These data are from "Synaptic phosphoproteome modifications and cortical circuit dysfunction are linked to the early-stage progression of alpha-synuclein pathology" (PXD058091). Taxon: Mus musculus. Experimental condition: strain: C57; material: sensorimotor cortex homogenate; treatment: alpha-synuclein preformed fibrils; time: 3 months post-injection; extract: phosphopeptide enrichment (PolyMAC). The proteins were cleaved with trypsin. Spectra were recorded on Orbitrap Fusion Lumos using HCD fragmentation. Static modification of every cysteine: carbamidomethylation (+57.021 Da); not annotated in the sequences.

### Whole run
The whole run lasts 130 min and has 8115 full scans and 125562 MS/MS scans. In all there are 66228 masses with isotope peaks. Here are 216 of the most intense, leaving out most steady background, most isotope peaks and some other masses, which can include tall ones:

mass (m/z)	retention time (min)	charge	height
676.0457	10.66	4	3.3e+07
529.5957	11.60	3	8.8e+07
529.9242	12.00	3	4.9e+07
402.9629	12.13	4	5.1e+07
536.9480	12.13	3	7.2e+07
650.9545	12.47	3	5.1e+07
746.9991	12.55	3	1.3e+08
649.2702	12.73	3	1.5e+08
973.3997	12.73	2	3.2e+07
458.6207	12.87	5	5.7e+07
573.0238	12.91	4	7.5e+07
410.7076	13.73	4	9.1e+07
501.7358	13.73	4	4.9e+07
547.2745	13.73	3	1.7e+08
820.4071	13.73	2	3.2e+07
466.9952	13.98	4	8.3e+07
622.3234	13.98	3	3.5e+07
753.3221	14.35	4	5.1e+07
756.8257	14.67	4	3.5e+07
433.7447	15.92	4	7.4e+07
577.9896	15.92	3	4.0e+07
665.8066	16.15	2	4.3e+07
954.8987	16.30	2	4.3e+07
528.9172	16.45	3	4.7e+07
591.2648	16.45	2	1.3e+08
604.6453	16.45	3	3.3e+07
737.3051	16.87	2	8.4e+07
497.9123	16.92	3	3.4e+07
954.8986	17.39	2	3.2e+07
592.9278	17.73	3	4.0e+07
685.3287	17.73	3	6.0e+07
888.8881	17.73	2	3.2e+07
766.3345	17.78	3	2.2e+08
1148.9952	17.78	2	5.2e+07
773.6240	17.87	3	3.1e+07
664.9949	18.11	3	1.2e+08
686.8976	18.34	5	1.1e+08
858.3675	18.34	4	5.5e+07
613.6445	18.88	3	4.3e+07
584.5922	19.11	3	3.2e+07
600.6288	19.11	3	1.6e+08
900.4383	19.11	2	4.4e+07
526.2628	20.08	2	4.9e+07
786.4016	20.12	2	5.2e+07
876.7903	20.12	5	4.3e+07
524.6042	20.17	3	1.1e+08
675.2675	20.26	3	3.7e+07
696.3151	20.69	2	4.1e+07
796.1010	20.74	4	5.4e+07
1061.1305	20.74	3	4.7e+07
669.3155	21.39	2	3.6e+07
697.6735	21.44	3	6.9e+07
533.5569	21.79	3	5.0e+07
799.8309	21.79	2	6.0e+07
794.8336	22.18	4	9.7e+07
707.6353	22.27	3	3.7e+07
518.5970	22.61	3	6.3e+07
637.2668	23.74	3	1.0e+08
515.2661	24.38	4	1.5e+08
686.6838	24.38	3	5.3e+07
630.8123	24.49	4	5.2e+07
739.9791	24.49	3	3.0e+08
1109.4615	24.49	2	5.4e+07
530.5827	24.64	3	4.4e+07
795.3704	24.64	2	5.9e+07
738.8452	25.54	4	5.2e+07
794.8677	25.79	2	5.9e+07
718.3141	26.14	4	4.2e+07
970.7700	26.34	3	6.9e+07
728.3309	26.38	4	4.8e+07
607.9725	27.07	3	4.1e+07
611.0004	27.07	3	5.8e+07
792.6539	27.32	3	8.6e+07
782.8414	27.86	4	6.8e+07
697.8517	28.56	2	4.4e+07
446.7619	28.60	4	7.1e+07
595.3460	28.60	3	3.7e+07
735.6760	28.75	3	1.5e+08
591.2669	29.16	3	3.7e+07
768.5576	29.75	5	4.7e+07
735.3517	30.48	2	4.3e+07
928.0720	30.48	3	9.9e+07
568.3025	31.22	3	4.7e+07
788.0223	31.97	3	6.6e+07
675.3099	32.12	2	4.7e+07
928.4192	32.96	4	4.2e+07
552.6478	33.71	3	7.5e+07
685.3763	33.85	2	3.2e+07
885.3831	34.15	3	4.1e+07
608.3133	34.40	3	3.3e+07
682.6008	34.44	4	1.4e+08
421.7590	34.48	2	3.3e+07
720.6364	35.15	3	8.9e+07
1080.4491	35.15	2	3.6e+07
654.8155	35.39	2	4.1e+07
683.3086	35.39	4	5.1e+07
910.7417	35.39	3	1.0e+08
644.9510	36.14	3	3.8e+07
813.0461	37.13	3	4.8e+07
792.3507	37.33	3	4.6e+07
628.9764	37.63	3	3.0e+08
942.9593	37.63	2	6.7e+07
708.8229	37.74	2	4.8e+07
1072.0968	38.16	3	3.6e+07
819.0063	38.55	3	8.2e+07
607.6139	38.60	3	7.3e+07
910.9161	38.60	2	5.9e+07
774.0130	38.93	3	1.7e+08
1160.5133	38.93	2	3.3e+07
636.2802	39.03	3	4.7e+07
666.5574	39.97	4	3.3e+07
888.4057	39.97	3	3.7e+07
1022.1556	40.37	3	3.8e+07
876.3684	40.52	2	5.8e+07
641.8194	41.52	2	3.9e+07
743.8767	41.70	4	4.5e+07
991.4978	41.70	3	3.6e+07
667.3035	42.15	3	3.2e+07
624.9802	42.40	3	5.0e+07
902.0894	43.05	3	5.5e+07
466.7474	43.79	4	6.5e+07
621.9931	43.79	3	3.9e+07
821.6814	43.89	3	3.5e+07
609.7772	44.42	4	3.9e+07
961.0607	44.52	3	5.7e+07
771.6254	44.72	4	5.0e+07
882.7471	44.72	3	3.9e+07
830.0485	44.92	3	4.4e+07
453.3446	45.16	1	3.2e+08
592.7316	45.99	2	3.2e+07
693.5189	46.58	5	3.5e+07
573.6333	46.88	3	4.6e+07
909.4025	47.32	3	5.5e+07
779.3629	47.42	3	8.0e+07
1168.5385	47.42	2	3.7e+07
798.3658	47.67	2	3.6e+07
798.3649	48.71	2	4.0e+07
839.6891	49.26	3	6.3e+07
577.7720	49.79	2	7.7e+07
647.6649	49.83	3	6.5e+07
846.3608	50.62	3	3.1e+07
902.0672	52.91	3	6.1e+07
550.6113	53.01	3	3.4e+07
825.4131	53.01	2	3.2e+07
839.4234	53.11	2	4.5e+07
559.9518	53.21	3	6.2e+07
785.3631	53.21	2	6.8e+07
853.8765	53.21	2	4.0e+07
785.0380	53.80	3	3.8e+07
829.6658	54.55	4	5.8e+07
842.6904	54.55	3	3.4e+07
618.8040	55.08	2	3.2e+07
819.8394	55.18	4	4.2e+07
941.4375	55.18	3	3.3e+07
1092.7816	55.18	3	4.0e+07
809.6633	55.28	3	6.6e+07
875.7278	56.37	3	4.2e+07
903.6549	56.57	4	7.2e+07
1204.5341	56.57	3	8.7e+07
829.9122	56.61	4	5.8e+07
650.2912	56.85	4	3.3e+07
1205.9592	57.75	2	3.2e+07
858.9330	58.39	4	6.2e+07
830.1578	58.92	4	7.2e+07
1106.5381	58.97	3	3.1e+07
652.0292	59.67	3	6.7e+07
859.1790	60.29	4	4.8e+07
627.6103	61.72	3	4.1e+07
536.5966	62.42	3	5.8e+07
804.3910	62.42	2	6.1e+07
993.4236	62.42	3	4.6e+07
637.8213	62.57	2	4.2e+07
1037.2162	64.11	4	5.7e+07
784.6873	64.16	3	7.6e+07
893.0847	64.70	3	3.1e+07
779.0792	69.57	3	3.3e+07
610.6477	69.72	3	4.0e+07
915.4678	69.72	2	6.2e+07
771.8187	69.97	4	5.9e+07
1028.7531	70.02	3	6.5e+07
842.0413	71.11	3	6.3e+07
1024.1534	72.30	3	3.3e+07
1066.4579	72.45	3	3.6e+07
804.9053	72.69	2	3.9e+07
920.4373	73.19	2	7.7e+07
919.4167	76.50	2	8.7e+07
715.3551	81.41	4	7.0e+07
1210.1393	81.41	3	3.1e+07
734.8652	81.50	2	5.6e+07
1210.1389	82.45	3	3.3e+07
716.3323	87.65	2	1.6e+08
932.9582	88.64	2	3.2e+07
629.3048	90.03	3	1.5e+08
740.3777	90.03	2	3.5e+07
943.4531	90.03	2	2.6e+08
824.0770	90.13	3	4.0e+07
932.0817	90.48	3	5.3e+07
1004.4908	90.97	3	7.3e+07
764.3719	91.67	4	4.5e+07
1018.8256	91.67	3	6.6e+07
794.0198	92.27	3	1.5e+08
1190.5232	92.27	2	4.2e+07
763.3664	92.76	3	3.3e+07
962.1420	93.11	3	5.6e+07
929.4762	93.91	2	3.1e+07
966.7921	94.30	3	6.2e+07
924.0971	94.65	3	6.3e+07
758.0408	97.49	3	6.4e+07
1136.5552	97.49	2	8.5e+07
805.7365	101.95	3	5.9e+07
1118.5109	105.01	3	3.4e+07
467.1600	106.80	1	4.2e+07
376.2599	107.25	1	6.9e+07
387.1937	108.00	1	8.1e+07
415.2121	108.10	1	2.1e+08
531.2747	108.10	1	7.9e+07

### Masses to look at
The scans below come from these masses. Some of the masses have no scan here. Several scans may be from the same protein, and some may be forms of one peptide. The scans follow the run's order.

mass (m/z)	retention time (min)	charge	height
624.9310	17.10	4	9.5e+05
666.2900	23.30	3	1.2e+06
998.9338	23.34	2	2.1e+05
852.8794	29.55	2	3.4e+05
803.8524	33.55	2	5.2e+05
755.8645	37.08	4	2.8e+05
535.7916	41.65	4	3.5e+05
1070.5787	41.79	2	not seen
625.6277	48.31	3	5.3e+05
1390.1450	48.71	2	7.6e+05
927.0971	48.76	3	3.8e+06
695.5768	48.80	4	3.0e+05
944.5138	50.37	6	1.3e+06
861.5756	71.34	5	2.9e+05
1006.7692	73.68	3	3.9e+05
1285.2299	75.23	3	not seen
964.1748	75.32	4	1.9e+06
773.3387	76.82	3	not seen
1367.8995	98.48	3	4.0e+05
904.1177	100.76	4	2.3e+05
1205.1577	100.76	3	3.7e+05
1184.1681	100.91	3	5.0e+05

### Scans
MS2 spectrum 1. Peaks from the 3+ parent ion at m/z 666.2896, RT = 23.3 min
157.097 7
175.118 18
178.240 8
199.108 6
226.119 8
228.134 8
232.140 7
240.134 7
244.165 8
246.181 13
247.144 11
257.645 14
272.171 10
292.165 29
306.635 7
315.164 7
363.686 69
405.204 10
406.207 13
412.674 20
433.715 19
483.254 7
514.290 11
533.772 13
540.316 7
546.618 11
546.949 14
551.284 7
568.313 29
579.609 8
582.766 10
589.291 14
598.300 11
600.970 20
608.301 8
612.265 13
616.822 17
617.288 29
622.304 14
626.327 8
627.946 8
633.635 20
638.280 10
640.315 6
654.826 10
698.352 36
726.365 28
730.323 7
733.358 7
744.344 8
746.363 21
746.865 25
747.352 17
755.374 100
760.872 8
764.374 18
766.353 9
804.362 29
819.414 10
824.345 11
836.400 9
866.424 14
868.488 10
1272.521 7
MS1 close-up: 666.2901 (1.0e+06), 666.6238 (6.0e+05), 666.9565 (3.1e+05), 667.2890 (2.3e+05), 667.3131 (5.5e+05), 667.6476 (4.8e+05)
Candidates:
1) YKNSLETVGT(ph)PDS(ph)GRGR (prob. 0.90)
2) YKNSLET(ph)VGTPDS(ph)GRGR (prob. 0.05)
These differ only in where the modification sits.
Protein: Isoform 4 of Synaptotagmin-7 (Syt7, Q9R0N7-4) (or a close relative)
Labelled peaks (first sequence):
175.118: y1
232.140: y2
257.645: y5-H3PO4^2
292.165: b2
306.635: y5^2
315.164: y6-H3PO4^2
363.686: y7-H3PO4^2
406.207: b3
412.674: y7^2
514.290: y5-H3PO4
582.766: y11-H3PO4^2
589.291: b5-NH3
612.265: y5
633.635: prec-H3PO4^3
726.365: y7-H3PO4
747.352: y14-H3PO4^2
804.362: y15-H3PO4^2
824.345: y7

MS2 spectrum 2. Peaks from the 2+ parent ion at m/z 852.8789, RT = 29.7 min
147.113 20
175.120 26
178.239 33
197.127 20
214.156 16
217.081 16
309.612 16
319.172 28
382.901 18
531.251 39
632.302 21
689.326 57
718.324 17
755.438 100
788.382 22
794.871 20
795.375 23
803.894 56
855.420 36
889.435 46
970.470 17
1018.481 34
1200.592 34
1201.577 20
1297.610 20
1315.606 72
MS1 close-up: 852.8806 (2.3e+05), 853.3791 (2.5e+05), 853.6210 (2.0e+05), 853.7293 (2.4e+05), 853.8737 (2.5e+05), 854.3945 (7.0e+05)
Candidates:
1) YKNS(ph)LETVGTPDSGR with an M+1 precursor (prob. 0.55)
2) Y(ph)KN(deam)SLETVGTPDSGR (prob. 0.35)
Protein: Isoform 4 of Synaptotagmin-7 (Syt7, Q9R0N7-4) (or a close relative)
Labelled peaks (first sequence):
175.120: y1
319.172: y3
531.251: y5
632.302: y6
689.326: y7
788.382: y8
889.435: y9
1018.481: y10
1200.592: y12-H3PO4

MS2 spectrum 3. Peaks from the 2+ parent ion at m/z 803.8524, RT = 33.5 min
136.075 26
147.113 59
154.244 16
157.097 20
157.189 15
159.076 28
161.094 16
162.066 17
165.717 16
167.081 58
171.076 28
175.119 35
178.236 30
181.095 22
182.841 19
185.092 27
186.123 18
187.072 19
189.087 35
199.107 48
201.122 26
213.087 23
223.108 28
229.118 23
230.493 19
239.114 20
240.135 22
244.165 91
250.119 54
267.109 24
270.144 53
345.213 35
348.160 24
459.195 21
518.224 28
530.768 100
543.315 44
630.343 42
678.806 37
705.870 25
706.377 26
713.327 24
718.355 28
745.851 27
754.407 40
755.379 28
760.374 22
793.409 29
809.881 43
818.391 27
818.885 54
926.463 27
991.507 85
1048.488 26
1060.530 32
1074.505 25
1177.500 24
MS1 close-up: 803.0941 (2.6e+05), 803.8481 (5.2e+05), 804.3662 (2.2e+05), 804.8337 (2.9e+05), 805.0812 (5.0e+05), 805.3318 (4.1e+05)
Candidates:
1) YSPTS(ph)PTYSPTTPK (prob. 0.90)
Protein: DNA-directed RNA polymerase II subunit RPB1 (Polr2a, P08775)
Labelled peaks:
136.075: immonium Y
147.113: y1
223.108: a2
244.165: y2
345.213: y3
518.224: b5-H3PO4
530.768: y10-H3PO4^2
543.315: y5
630.343: y6
678.806: y12^2
793.409: y7
991.507: y9
1060.530: y10-H3PO4

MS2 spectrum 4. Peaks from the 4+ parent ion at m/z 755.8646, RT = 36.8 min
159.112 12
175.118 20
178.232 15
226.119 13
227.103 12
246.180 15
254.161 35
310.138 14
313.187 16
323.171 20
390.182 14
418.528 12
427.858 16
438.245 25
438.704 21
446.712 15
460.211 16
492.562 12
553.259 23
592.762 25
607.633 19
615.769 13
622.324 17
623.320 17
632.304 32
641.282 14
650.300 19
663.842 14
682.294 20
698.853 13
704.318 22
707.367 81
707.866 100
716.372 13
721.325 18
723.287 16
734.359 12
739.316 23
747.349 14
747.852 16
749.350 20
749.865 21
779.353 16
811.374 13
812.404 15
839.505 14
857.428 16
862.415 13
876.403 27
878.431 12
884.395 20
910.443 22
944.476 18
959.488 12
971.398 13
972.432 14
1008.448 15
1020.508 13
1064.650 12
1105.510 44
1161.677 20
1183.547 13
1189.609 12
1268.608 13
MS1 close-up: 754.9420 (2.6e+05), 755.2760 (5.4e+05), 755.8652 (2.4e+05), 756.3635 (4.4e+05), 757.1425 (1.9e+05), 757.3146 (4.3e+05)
Candidates:
1) RPTT(ph)PAPTPTTPPQPPDPSKPPPGPM(ox)QH (prob. 0.60)
2) RPT(ph)TPAPTPTTPPQPPDPSKPPPGPM(ox)QH (prob. 0.20)
3) anything else (prob. 0.20)
These differ only in where the modification sits.
Protein: E3 ubiquitin-protein ligase PPP1R11 (Ppp1r11, A5A4Y9)
Labelled peaks (first sequence):
254.161: b2
310.138: internal PPD
313.187: internal PSK
323.171: internal PPQ
390.182: y7^2
438.245: b4-H3PO4
438.704: y8^2
592.762: b11-NH3^2
632.304: internal PPQPPD
682.294: y6
704.318: b6
749.350: y14^2
779.353: y7
812.404: y8-CH4SO
876.403: y8
884.395: b8-H2O
910.443: y17^2
1183.547: b11-H2O

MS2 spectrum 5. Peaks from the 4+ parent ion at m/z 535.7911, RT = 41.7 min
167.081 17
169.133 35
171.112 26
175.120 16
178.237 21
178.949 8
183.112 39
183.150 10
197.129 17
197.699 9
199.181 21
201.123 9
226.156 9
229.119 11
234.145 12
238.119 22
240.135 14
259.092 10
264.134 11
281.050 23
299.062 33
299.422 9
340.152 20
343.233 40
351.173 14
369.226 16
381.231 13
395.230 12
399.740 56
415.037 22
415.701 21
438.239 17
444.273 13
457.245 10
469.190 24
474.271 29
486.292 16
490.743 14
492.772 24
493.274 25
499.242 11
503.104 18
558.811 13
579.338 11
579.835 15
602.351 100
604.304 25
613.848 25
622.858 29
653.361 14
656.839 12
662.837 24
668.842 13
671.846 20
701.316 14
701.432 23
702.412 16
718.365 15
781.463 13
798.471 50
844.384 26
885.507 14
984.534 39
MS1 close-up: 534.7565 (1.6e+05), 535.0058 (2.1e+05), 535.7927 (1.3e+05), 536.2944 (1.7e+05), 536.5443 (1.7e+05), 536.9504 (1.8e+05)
Candidates:
1) KSPSGPVKS(ph)PPLSPVGTTPVK (prob. 0.98)
Protein: Ashwin (Q922M7)
Labelled peaks:
343.233: y3
395.230: internal PPLS
399.740: y8^2
444.273: y4
457.245: b5
474.271: b10-H3PO4^2
579.338: b12-H3PO4^2
579.835: b12-H3PO4^2 iso1
602.351: y6
622.858: b13-H3PO4^2
653.361: b7
662.837: b13-H2O^2
671.846: b13^2
701.432: y7
781.463: b8
798.471: y8
885.507: y9

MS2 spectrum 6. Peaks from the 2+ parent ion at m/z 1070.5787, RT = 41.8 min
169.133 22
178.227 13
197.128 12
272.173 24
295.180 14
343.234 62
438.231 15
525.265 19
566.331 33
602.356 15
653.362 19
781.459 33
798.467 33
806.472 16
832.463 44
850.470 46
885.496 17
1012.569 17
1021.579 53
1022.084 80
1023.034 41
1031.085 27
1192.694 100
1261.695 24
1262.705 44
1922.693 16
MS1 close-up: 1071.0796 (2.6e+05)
Same neutral mass as scan 5, in a different charge state and at about the same time. Shared peaks include that scan's b7, b8, y3, y6, y8 and y9.
Candidates:
1) KSPSGPVKS(ph)PPLSPVGTTPVK (prob. 0.90)
Protein: Ashwin (Q922M7)
Labelled peaks:
169.133: internal PV-CO
197.128: internal PV
295.180: b3-H2O
343.234: y3
438.231: internal PSGPV
566.331: internal PSGPVK
602.356: y6
653.362: b7
781.459: b8
798.467: y8
850.470: b9-H3PO4
885.496: y9
1021.579: prec-H3PO4^2
1022.084: prec-H3PO4^2 iso1
1192.694: y12
1261.695: y13-H3PO4

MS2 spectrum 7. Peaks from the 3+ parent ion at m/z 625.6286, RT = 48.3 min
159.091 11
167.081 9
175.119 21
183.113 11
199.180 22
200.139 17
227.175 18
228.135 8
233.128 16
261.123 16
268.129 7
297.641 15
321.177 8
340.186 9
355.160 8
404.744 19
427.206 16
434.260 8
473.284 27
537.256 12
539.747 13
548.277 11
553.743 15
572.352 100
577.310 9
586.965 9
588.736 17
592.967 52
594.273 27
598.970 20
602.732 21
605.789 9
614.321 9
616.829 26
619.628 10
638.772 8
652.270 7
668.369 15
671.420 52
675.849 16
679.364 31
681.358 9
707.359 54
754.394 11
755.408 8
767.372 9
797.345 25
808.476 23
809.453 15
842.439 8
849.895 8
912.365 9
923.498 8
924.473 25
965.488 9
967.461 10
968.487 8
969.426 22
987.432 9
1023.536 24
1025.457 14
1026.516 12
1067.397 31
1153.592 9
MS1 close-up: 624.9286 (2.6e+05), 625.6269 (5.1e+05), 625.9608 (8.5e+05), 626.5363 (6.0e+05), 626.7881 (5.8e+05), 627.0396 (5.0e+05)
Candidates:
1) S(ph)RSNPGSWDHVVGQIR (prob. 0.55)
2) SRS(ph)NPGSWDHVVGQIR (prob. 0.35)
These differ only in where the modification sits.
Protein: Isoform 4 of Synaptotagmin-7 (Syt7, Q9R0N7-4) (or a close relative)
Labelled peaks (first sequence):
159.091: immonium W
175.119: y1
404.744: y7^2
427.206: b4-H3PO4
473.284: y4
553.743: b10-H3PO4^2
572.352: y5
592.967: prec-H3PO4^3
602.732: b10^2
619.628: prec-H2O^3
652.270: b11^2
671.420: y6
675.849: y12^2
767.372: y14-H2O^2
808.476: y7
923.498: y8
969.426: b9-H3PO4
1067.397: b9

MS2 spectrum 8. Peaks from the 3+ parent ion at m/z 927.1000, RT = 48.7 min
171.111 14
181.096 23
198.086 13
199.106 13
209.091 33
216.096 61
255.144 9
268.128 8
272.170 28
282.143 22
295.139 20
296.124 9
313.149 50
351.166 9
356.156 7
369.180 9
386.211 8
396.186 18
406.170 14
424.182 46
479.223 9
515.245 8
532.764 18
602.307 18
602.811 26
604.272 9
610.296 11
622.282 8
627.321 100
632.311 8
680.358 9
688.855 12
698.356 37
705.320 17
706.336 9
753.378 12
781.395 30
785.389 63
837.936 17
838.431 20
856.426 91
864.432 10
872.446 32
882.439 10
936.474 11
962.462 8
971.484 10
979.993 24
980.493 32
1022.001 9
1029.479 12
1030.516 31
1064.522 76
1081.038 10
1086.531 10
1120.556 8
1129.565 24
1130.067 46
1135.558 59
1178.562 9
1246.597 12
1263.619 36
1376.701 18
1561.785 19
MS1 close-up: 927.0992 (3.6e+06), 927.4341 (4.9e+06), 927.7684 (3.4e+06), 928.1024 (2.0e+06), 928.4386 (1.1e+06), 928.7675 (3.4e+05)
Candidates:
1) (pyro)-QPSQPTTSQS(ph)LGQLQAHAASAPGSNPR (prob. 0.98)
Protein: Isoform 4 of Synaptotagmin-7 (Syt7, Q9R0N7-4) (or a close relative)
Labelled peaks:
171.111: internal LG
181.096: a2
198.086: internal SQ-H2O
199.106: internal PT
209.091: b2
216.096: internal SQ
255.144: y2-NH3
268.128: a3
272.170: y2
295.139: internal PSQ-H2O
296.124: b3
313.149: internal PSQ
356.156: internal PGSN
386.211: y3
396.186: a4
406.170: b4-H2O
424.182: b4
515.245: internal PTTSQ
532.764: y11^2
604.272: b6-H2O
610.296: y6-NH3
622.282: b6
627.321: y6
632.311: y13^2
688.855: y14^2
698.356: y7
705.320: b7-H2O
781.395: y16^2
785.389: y8
837.936: y17^2
838.431: y17^2 iso1
856.426: y9
872.446: y18-H3PO4^2
936.474: y19-H3PO4^2
979.993: y20-H3PO4^2
980.493: y20-H3PO4^2 iso1
1030.516: y21-H3PO4^2
1064.522: y11
1081.038: y22-H3PO4^2
1129.565: y23-H3PO4^2
1130.067: y23-H3PO4^2 iso1
1135.558: y12
1178.562: y23^2
1246.597: y13-NH3
1263.619: y13
1376.701: y14
1561.785: y16

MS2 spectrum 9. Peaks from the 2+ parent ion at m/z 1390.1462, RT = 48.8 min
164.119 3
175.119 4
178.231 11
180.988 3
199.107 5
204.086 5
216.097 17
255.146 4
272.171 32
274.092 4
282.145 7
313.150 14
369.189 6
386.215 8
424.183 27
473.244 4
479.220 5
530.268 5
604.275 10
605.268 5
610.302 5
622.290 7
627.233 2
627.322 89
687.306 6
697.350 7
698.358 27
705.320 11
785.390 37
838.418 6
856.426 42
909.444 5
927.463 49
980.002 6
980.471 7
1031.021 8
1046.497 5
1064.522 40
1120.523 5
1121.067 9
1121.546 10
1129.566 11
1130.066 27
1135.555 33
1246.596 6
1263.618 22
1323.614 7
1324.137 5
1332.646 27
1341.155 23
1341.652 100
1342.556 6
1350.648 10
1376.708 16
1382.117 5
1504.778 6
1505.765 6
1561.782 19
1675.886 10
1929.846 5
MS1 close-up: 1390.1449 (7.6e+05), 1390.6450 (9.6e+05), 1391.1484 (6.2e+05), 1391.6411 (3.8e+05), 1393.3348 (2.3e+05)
Candidates:
1) (pyro)-QPSQPTTS(ph)QSLGQLQAHAASAPGSNPR (prob. 0.45)
2) (pyro)-QPSQPTTSQS(ph)LGQLQAHAASAPGSNPR (prob. 0.30)
3) (pyro)-QPSQPTT(ph)SQSLGQLQAHAASAPGSNPR (prob. 0.15)
4) (pyro)-QPSQPT(ph)TSQSLGQLQAHAASAPGSNPR (prob. 0.05)
These differ only in where the modification sits.
Protein: Isoform 4 of Synaptotagmin-7 (Syt7, Q9R0N7-4) (or a close relative)
Labelled peaks (first sequence):
175.119: y1
199.107: internal PT
216.097: internal SQ
255.146: y2-NH3
272.171: y2
313.150: internal PSQ
369.189: y3-NH3
386.215: y3
424.183: b4
473.244: y4
530.268: y5
604.275: b6-H2O
627.322: y6
698.358: y7
705.320: b7-H2O
785.390: y8
838.418: y9-H2O
856.426: y9
927.463: y10
1064.522: y11
1120.523: b11-H3PO4
1129.566: y23-H3PO4^2
1130.066: y23-H3PO4^2 iso1
1135.555: y12
1246.596: y13-NH3
1263.618: y13
1341.155: prec-H3PO4^2
1376.708: y14
1561.782: y16

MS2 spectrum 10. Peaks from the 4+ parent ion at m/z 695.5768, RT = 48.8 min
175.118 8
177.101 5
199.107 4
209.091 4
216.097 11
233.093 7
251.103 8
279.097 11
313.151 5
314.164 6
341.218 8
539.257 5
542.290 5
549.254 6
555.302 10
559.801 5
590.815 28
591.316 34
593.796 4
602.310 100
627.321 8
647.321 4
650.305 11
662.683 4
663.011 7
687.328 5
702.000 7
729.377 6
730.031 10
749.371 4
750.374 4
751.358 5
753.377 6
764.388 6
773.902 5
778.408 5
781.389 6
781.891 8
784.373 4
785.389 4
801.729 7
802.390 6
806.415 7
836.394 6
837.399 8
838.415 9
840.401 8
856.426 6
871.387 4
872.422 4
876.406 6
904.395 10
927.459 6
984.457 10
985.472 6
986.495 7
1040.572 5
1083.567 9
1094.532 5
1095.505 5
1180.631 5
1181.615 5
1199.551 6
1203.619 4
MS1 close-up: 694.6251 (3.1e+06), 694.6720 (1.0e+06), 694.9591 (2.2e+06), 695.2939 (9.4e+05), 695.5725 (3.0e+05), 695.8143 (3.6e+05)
Candidates:
1) (pyro)-QPSQPTTSQS(ph)LGQLQAHAASAPGSNPR (prob. 0.50)
2) (pyro)-QPSQPTTS(ph)QSLGQLQAHAASAPGSNPR (prob. 0.20)
3) (pyro)-QPSQPTT(ph)SQSLGQLQAHAASAPGSNPR (prob. 0.10)
4) (pyro)-QPSQPT(ph)TSQSLGQLQAHAASAPGSNPR (prob. 0.10)
5) anything else (prob. 0.10)
These differ only in where the modification sits.
Protein: Isoform 4 of Synaptotagmin-7 (Syt7, Q9R0N7-4) (or a close relative)
Labelled peaks (first sequence):
175.118: y1
209.091: b2
279.097: b3-NH3
314.164: y6^2
627.321: y6
781.389: y16^2
781.891: y16^2 iso1
785.389: y8
838.415: y9-H2O
856.426: y9
927.459: y10
985.472: y19^2

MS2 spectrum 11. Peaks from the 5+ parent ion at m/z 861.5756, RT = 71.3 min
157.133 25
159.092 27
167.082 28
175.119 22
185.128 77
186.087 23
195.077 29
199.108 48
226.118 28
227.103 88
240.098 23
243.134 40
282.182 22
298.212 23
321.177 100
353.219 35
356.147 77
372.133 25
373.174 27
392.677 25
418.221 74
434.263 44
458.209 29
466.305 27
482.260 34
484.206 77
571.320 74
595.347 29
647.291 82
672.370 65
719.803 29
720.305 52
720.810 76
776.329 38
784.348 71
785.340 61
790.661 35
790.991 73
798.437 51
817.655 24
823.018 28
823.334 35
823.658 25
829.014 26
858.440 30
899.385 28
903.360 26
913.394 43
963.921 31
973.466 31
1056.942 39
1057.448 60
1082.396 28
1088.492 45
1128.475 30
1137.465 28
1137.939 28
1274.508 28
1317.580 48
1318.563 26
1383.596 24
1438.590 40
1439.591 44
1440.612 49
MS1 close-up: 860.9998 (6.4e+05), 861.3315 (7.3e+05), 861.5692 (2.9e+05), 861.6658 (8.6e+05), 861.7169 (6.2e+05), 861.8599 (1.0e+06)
Candidates: no confident match

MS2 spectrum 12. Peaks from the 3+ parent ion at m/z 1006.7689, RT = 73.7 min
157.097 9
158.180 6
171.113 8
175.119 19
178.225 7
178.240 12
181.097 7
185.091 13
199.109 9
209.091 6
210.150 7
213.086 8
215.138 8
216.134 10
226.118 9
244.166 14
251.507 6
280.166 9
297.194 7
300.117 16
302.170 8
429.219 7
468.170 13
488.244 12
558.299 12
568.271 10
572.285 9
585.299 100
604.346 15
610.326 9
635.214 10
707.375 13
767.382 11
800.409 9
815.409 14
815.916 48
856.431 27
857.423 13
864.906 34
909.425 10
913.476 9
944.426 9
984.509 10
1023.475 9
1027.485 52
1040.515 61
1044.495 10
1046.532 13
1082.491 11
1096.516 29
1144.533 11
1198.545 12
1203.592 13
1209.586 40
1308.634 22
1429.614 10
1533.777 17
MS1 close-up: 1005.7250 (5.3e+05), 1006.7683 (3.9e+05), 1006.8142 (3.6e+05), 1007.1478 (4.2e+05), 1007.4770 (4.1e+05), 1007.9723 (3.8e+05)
Candidates:
1) TISIDENMEPS(ph)PTGDFYPSPNSPAAGSR with an M+1 precursor (prob. 0.70)
2) TISIDENMEPSPT(ph)GDFYPSPNSPAAGSR with an M+1 precursor (prob. 0.05)
3) TISIDEN(deam)MEPS(ph)PTGDFYPSPNSPAAGSR (prob. 0.05)
4) anything else (prob. 0.20)
Protein: Nuclear factor 1 B-type (Nfib, P97863), if the peptide is right
Labelled peaks (first sequence):
175.119: y1
215.138: b2
302.170: b3
558.299: y6
856.431: y9
1023.475: y11-NH3
1040.515: y11
1203.592: y12

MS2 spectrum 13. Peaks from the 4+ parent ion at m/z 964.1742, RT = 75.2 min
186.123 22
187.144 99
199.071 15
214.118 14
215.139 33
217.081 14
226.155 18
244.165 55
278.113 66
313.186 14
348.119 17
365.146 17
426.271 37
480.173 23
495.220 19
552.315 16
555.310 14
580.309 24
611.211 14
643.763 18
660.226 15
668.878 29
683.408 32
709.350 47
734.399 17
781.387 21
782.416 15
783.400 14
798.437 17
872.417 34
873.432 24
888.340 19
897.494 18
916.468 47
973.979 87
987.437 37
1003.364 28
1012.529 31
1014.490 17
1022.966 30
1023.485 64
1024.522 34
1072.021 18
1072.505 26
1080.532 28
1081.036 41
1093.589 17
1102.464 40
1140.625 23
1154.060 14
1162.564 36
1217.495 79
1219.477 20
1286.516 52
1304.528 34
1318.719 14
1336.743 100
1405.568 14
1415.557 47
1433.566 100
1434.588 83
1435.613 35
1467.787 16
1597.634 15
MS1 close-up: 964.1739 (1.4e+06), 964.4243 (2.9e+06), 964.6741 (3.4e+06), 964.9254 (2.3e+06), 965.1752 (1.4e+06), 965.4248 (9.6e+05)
Candidates:
1) TLLDHEYDDDSEYNVDSYNMPVKDVDKELS(ph)PK (prob. 0.99)
Protein: Clavesin-2 (Clvs2, Q8BG92)
Labelled peaks:
186.123: internal NV-CO
187.144: a2
199.071: internal SE-H2O
214.118: internal NV
215.139: b2
217.081: internal SE
226.155: y2-H2O
244.165: y2
278.113: internal YN
313.186: y3-H3PO4
365.146: internal SYN
426.271: y4-H3PO4
480.173: internal DSYN
495.220: internal LDHE
552.315: a5
555.310: y5-H3PO4
580.309: b5
643.763: b11-H2O^2
668.878: y12-H3PO4^2
683.408: y6-H3PO4
709.350: b6
734.399: y13-H3PO4^2
781.387: y6
798.437: y7-H3PO4
872.417: b7
897.494: y8-H3PO4
916.468: y16-H3PO4^2
973.979: y17-H3PO4^2
987.437: b8
1012.529: y9-H3PO4
1022.966: y17^2
1072.505: y18^2
1080.532: y19-H3PO4^2
1081.036: y19-H3PO4^2 iso1
1102.464: b9
1140.625: y10-H3PO4
1217.495: b10
1286.516: b11-H2O
1304.528: b11
1336.743: y12-H3PO4
1405.568: a12
1415.557: b12-H2O
1433.566: b12
1467.787: y13-H3PO4

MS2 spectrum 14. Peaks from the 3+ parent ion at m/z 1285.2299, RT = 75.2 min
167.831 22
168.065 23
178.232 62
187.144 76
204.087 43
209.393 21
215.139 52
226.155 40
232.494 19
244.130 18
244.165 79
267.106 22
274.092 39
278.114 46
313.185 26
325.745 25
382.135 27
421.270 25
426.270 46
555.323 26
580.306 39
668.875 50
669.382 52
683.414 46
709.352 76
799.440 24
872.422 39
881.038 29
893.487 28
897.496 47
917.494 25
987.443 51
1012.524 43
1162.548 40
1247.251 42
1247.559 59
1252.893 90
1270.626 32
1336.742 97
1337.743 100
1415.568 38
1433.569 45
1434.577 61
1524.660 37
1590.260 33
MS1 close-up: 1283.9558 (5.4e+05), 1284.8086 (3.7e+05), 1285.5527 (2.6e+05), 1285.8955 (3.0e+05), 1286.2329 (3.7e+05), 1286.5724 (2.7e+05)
Same neutral mass as scan 13, in a different charge state and at about the same time. Shared peaks include that scan's b2, b5, b6, b7, b8, b12 and y2.
Candidates:
1) TLLDHEYDDDSEYNVDSYNMPVKDVDKELS(ph)PK (prob. 0.90)
Protein: Clavesin-2 (Clvs2, Q8BG92)
Labelled peaks:
187.144: a2
215.139: b2
226.155: y2-H2O
244.130: internal KD
244.165: y2
267.106: internal HE
278.114: internal YN
313.185: y3-H3PO4
382.135: internal DHE
426.270: y4-H3PO4
580.306: b5
668.875: y12-H3PO4^2
669.382: y12-H3PO4^2 iso1
683.414: y6-H3PO4
709.352: b6
872.422: b7
897.496: y8-H3PO4
987.443: b8
1012.524: y9-H3PO4
1336.742: y12-H3PO4
1337.743: y12-H3PO4 iso1
1415.568: b12-H2O
1433.569: b12
1434.577: b12 iso1

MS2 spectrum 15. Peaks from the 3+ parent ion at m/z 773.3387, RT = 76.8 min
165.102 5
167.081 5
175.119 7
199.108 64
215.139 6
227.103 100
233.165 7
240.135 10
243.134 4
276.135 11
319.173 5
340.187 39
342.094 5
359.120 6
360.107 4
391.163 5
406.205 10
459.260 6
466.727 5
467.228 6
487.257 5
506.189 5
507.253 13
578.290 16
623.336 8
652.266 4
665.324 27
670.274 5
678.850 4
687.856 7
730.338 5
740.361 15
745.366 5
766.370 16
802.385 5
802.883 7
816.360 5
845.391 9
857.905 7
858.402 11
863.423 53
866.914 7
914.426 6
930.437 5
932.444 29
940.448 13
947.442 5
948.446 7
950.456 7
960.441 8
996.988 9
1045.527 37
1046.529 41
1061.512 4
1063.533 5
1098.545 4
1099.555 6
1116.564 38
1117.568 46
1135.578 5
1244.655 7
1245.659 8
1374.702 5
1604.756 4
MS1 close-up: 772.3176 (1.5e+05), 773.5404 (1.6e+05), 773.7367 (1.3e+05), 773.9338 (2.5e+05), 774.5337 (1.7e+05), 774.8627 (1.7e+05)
Candidates: none found

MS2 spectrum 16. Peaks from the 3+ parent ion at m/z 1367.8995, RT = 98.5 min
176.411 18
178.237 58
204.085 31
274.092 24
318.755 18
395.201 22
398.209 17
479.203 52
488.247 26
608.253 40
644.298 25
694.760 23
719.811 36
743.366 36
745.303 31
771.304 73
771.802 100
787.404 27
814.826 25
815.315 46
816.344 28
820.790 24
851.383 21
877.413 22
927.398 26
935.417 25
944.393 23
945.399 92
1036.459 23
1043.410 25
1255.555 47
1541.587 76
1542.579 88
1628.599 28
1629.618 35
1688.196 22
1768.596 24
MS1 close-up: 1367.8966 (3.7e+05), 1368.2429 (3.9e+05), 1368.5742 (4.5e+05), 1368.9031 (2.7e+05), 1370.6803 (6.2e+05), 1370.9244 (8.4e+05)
Candidates:
1) TETRSS(ph)VSDLVNSLTSEMLMLSPGS(ph)EEDEAHEGCSR with an M+1 precursor (prob. 0.35)
2) TETRS(ph)SVSDLVNSLTSEMLMLSPGS(ph)EEDEAHEGCSR with an M+1 precursor (prob. 0.35)
3) TETRSSVS(ph)DLVNSLTSEMLMLSPGS(ph)EEDEAHEGCSR with an M+1 precursor (prob. 0.05)
4) TET(ph)RSSVSDLVNSLTSEMLMLSPGS(ph)EEDEAHEGCSR with an M+1 precursor (prob. 0.05)
5) anything else (prob. 0.20)
These differ only in where the modification sits.
Protein: Isoform 4 of Synaptotagmin-7 (Syt7, Q9R0N7-4) (or a close relative), if the peptide is right
Labelled peaks (first sequence):
479.203: y4
488.247: b4
608.253: y5
644.298: b6-H3PO4
719.811: b13-H2O^2
743.366: b7-H3PO4
745.303: y6
771.304: y14-H3PO4^2
771.802: y14-H3PO4^2 iso1
814.826: y15-H3PO4^2
816.344: y7
935.417: b17-NH3^2
945.399: y8
1043.410: b9
1255.555: b11
1541.587: y14-H3PO4
1542.579: y14-H3PO4 iso1
1628.599: y15-H3PO4

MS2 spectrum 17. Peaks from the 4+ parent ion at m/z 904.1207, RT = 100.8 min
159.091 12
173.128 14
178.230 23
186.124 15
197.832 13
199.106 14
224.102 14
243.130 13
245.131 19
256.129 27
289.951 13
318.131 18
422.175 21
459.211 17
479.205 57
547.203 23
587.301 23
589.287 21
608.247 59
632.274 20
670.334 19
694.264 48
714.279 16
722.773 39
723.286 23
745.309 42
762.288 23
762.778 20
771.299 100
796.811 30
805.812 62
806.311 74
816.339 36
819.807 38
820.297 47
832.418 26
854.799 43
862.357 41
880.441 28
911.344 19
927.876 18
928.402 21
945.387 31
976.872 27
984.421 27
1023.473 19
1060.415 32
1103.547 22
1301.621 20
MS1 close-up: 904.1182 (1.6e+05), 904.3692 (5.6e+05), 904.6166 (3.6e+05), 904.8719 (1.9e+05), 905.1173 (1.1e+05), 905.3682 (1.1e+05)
Candidates:
1) SSVSDLVNSLTSEMLMLS(ph)PGS(ph)EEDEAHEGCSR (prob. 0.90)
Protein: Isoform 4 of Synaptotagmin-7 (Syt7, Q9R0N7-4) (or a close relative)
Labelled peaks:
245.131: internal ML
256.129: b3-H2O
318.131: internal TSE
422.175: y3
479.205: y4
547.203: y14^3
589.287: b6
608.247: y5
670.334: b7-H2O
694.264: y12-H3PO4^2
722.773: y13-H3PO4^2
745.309: y6
771.299: y14-H3PO4^2
816.339: y7
820.297: y14^2
854.799: y15-H3PO4^2
911.344: y16-H3PO4^2
945.387: y8
976.872: y17-H3PO4^2
1060.415: y9
1103.547: b11
1301.621: b13-H2O

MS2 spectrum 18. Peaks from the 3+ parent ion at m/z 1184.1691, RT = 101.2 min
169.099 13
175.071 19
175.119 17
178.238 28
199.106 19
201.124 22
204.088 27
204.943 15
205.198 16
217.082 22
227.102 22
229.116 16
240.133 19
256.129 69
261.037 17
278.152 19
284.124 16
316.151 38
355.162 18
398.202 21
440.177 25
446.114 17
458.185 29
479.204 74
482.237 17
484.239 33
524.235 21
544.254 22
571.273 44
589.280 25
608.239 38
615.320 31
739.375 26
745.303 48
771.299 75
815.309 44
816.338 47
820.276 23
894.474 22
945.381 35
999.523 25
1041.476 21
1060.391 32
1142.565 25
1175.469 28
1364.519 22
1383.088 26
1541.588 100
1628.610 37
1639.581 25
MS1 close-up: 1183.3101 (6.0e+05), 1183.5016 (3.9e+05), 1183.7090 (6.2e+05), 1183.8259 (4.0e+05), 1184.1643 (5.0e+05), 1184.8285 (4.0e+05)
Candidates:
1) SSVSDLVNSLTSEMLM(ox)LSPGS(ph)EEDEAHEGCSR with an M+1 precursor (prob. 0.45)
2) SSVSDLVNSLTSEM(ox)LMLSPGS(ph)EEDEAHEGCSR with an M+1 precursor (prob. 0.40)
3) anything else (prob. 0.15)
These differ only in where the modification sits.
Protein: Isoform 4 of Synaptotagmin-7 (Syt7, Q9R0N7-4) (or a close relative)
Labelled peaks (first sequence):
175.071: b2
175.119: y1
201.124: internal SL
217.082: internal SE
229.116: internal DL
256.129: b3-H2O
316.151: internal SDL
458.185: b5-H2O
479.204: y4
571.273: b6-H2O
589.280: b6
608.239: y5
745.303: y6
771.299: y14-H3PO4^2
816.338: y7
820.276: y14^2
945.381: y8
1060.391: y9
1541.588: y14-H3PO4
1628.610: y15-H3PO4
1639.581: y14

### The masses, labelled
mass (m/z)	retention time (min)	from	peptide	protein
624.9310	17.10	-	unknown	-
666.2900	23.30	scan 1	YKNSLETVGT(ph)PDS(ph)GRGR (site uncertain)	Syt7 (or a close relative)
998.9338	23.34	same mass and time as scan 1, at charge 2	YKNSLETVGT(ph)PDS(ph)GRGR (site uncertain)	Syt7 (or a close relative)
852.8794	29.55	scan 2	YKNS(ph)LETVGTPDSGR with an M+1 precursor (modification uncertain)	Syt7 (or a close relative)
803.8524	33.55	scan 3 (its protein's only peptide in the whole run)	YSPTS(ph)PTYSPTTPK	Polr2a (rests on one peptide)
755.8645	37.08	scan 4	RPTT(ph)PAPTPTTPPQPPDPSKPPPGPM(ox)QH (site uncertain)	Ppp1r11
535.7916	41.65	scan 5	KSPSGPVKS(ph)PPLSPVGTTPVK	Ashwin (Q922M7)
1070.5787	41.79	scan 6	KSPSGPVKS(ph)PPLSPVGTTPVK	Ashwin (Q922M7)
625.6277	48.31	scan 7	S(ph)RSNPGSWDHVVGQIR (site uncertain)	Syt7 (or a close relative)
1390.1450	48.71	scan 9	(pyro)-QPSQPTTS(ph)QSLGQLQAHAASAPGSNPR (site uncertain)	Syt7 (or a close relative)
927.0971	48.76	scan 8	(pyro)-QPSQPTTSQS(ph)LGQLQAHAASAPGSNPR	Syt7 (or a close relative)
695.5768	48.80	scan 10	(pyro)-QPSQPTTSQS(ph)LGQLQAHAASAPGSNPR (site uncertain)	Syt7 (or a close relative)
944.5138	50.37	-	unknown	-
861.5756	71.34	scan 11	unknown	-
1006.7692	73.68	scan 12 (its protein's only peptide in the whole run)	TISIDENMEPS(ph)PTGDFYPSPNSPAAGSR with an M+1 precursor (uncertain)	Nfib, if the peptide is right (rests on one peptide)
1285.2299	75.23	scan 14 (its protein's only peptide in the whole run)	TLLDHEYDDDSEYNVDSYNMPVKDVDKELS(ph)PK	Clvs2 (rests on one peptide)
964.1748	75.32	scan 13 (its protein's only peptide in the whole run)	TLLDHEYDDDSEYNVDSYNMPVKDVDKELS(ph)PK	Clvs2 (rests on one peptide)
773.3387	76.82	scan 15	unknown	-
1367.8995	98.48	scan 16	TETRSS(ph)VSDLVNSLTSEMLMLSPGS(ph)EEDEAHEGCSR with an M+1 precursor (only a guess)	Syt7 (or a close relative), if the peptide is right
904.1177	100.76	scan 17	SSVSDLVNSLTSEMLMLS(ph)PGS(ph)EEDEAHEGCSR	Syt7 (or a close relative)
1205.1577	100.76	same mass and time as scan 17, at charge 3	SSVSDLVNSLTSEMLMLS(ph)PGS(ph)EEDEAHEGCSR	Syt7 (or a close relative)
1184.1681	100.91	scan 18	SSVSDLVNSLTSEMLM(ox)LSPGS(ph)EEDEAHEGCSR with an M+1 precursor (site uncertain)	Syt7 (or a close relative)

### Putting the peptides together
- Scans 1, 2, 7, 8, 9, 10, 17 and 18: 5 peptides of Isoform 4 of Synaptotagmin-7 (Syt7, Q9R0N7-4). These scans cover residues 49-65, 120-146, 170-185 and 266-297 of its 567 residues. Each could also come from a close relative. Scan 16 may belong here too.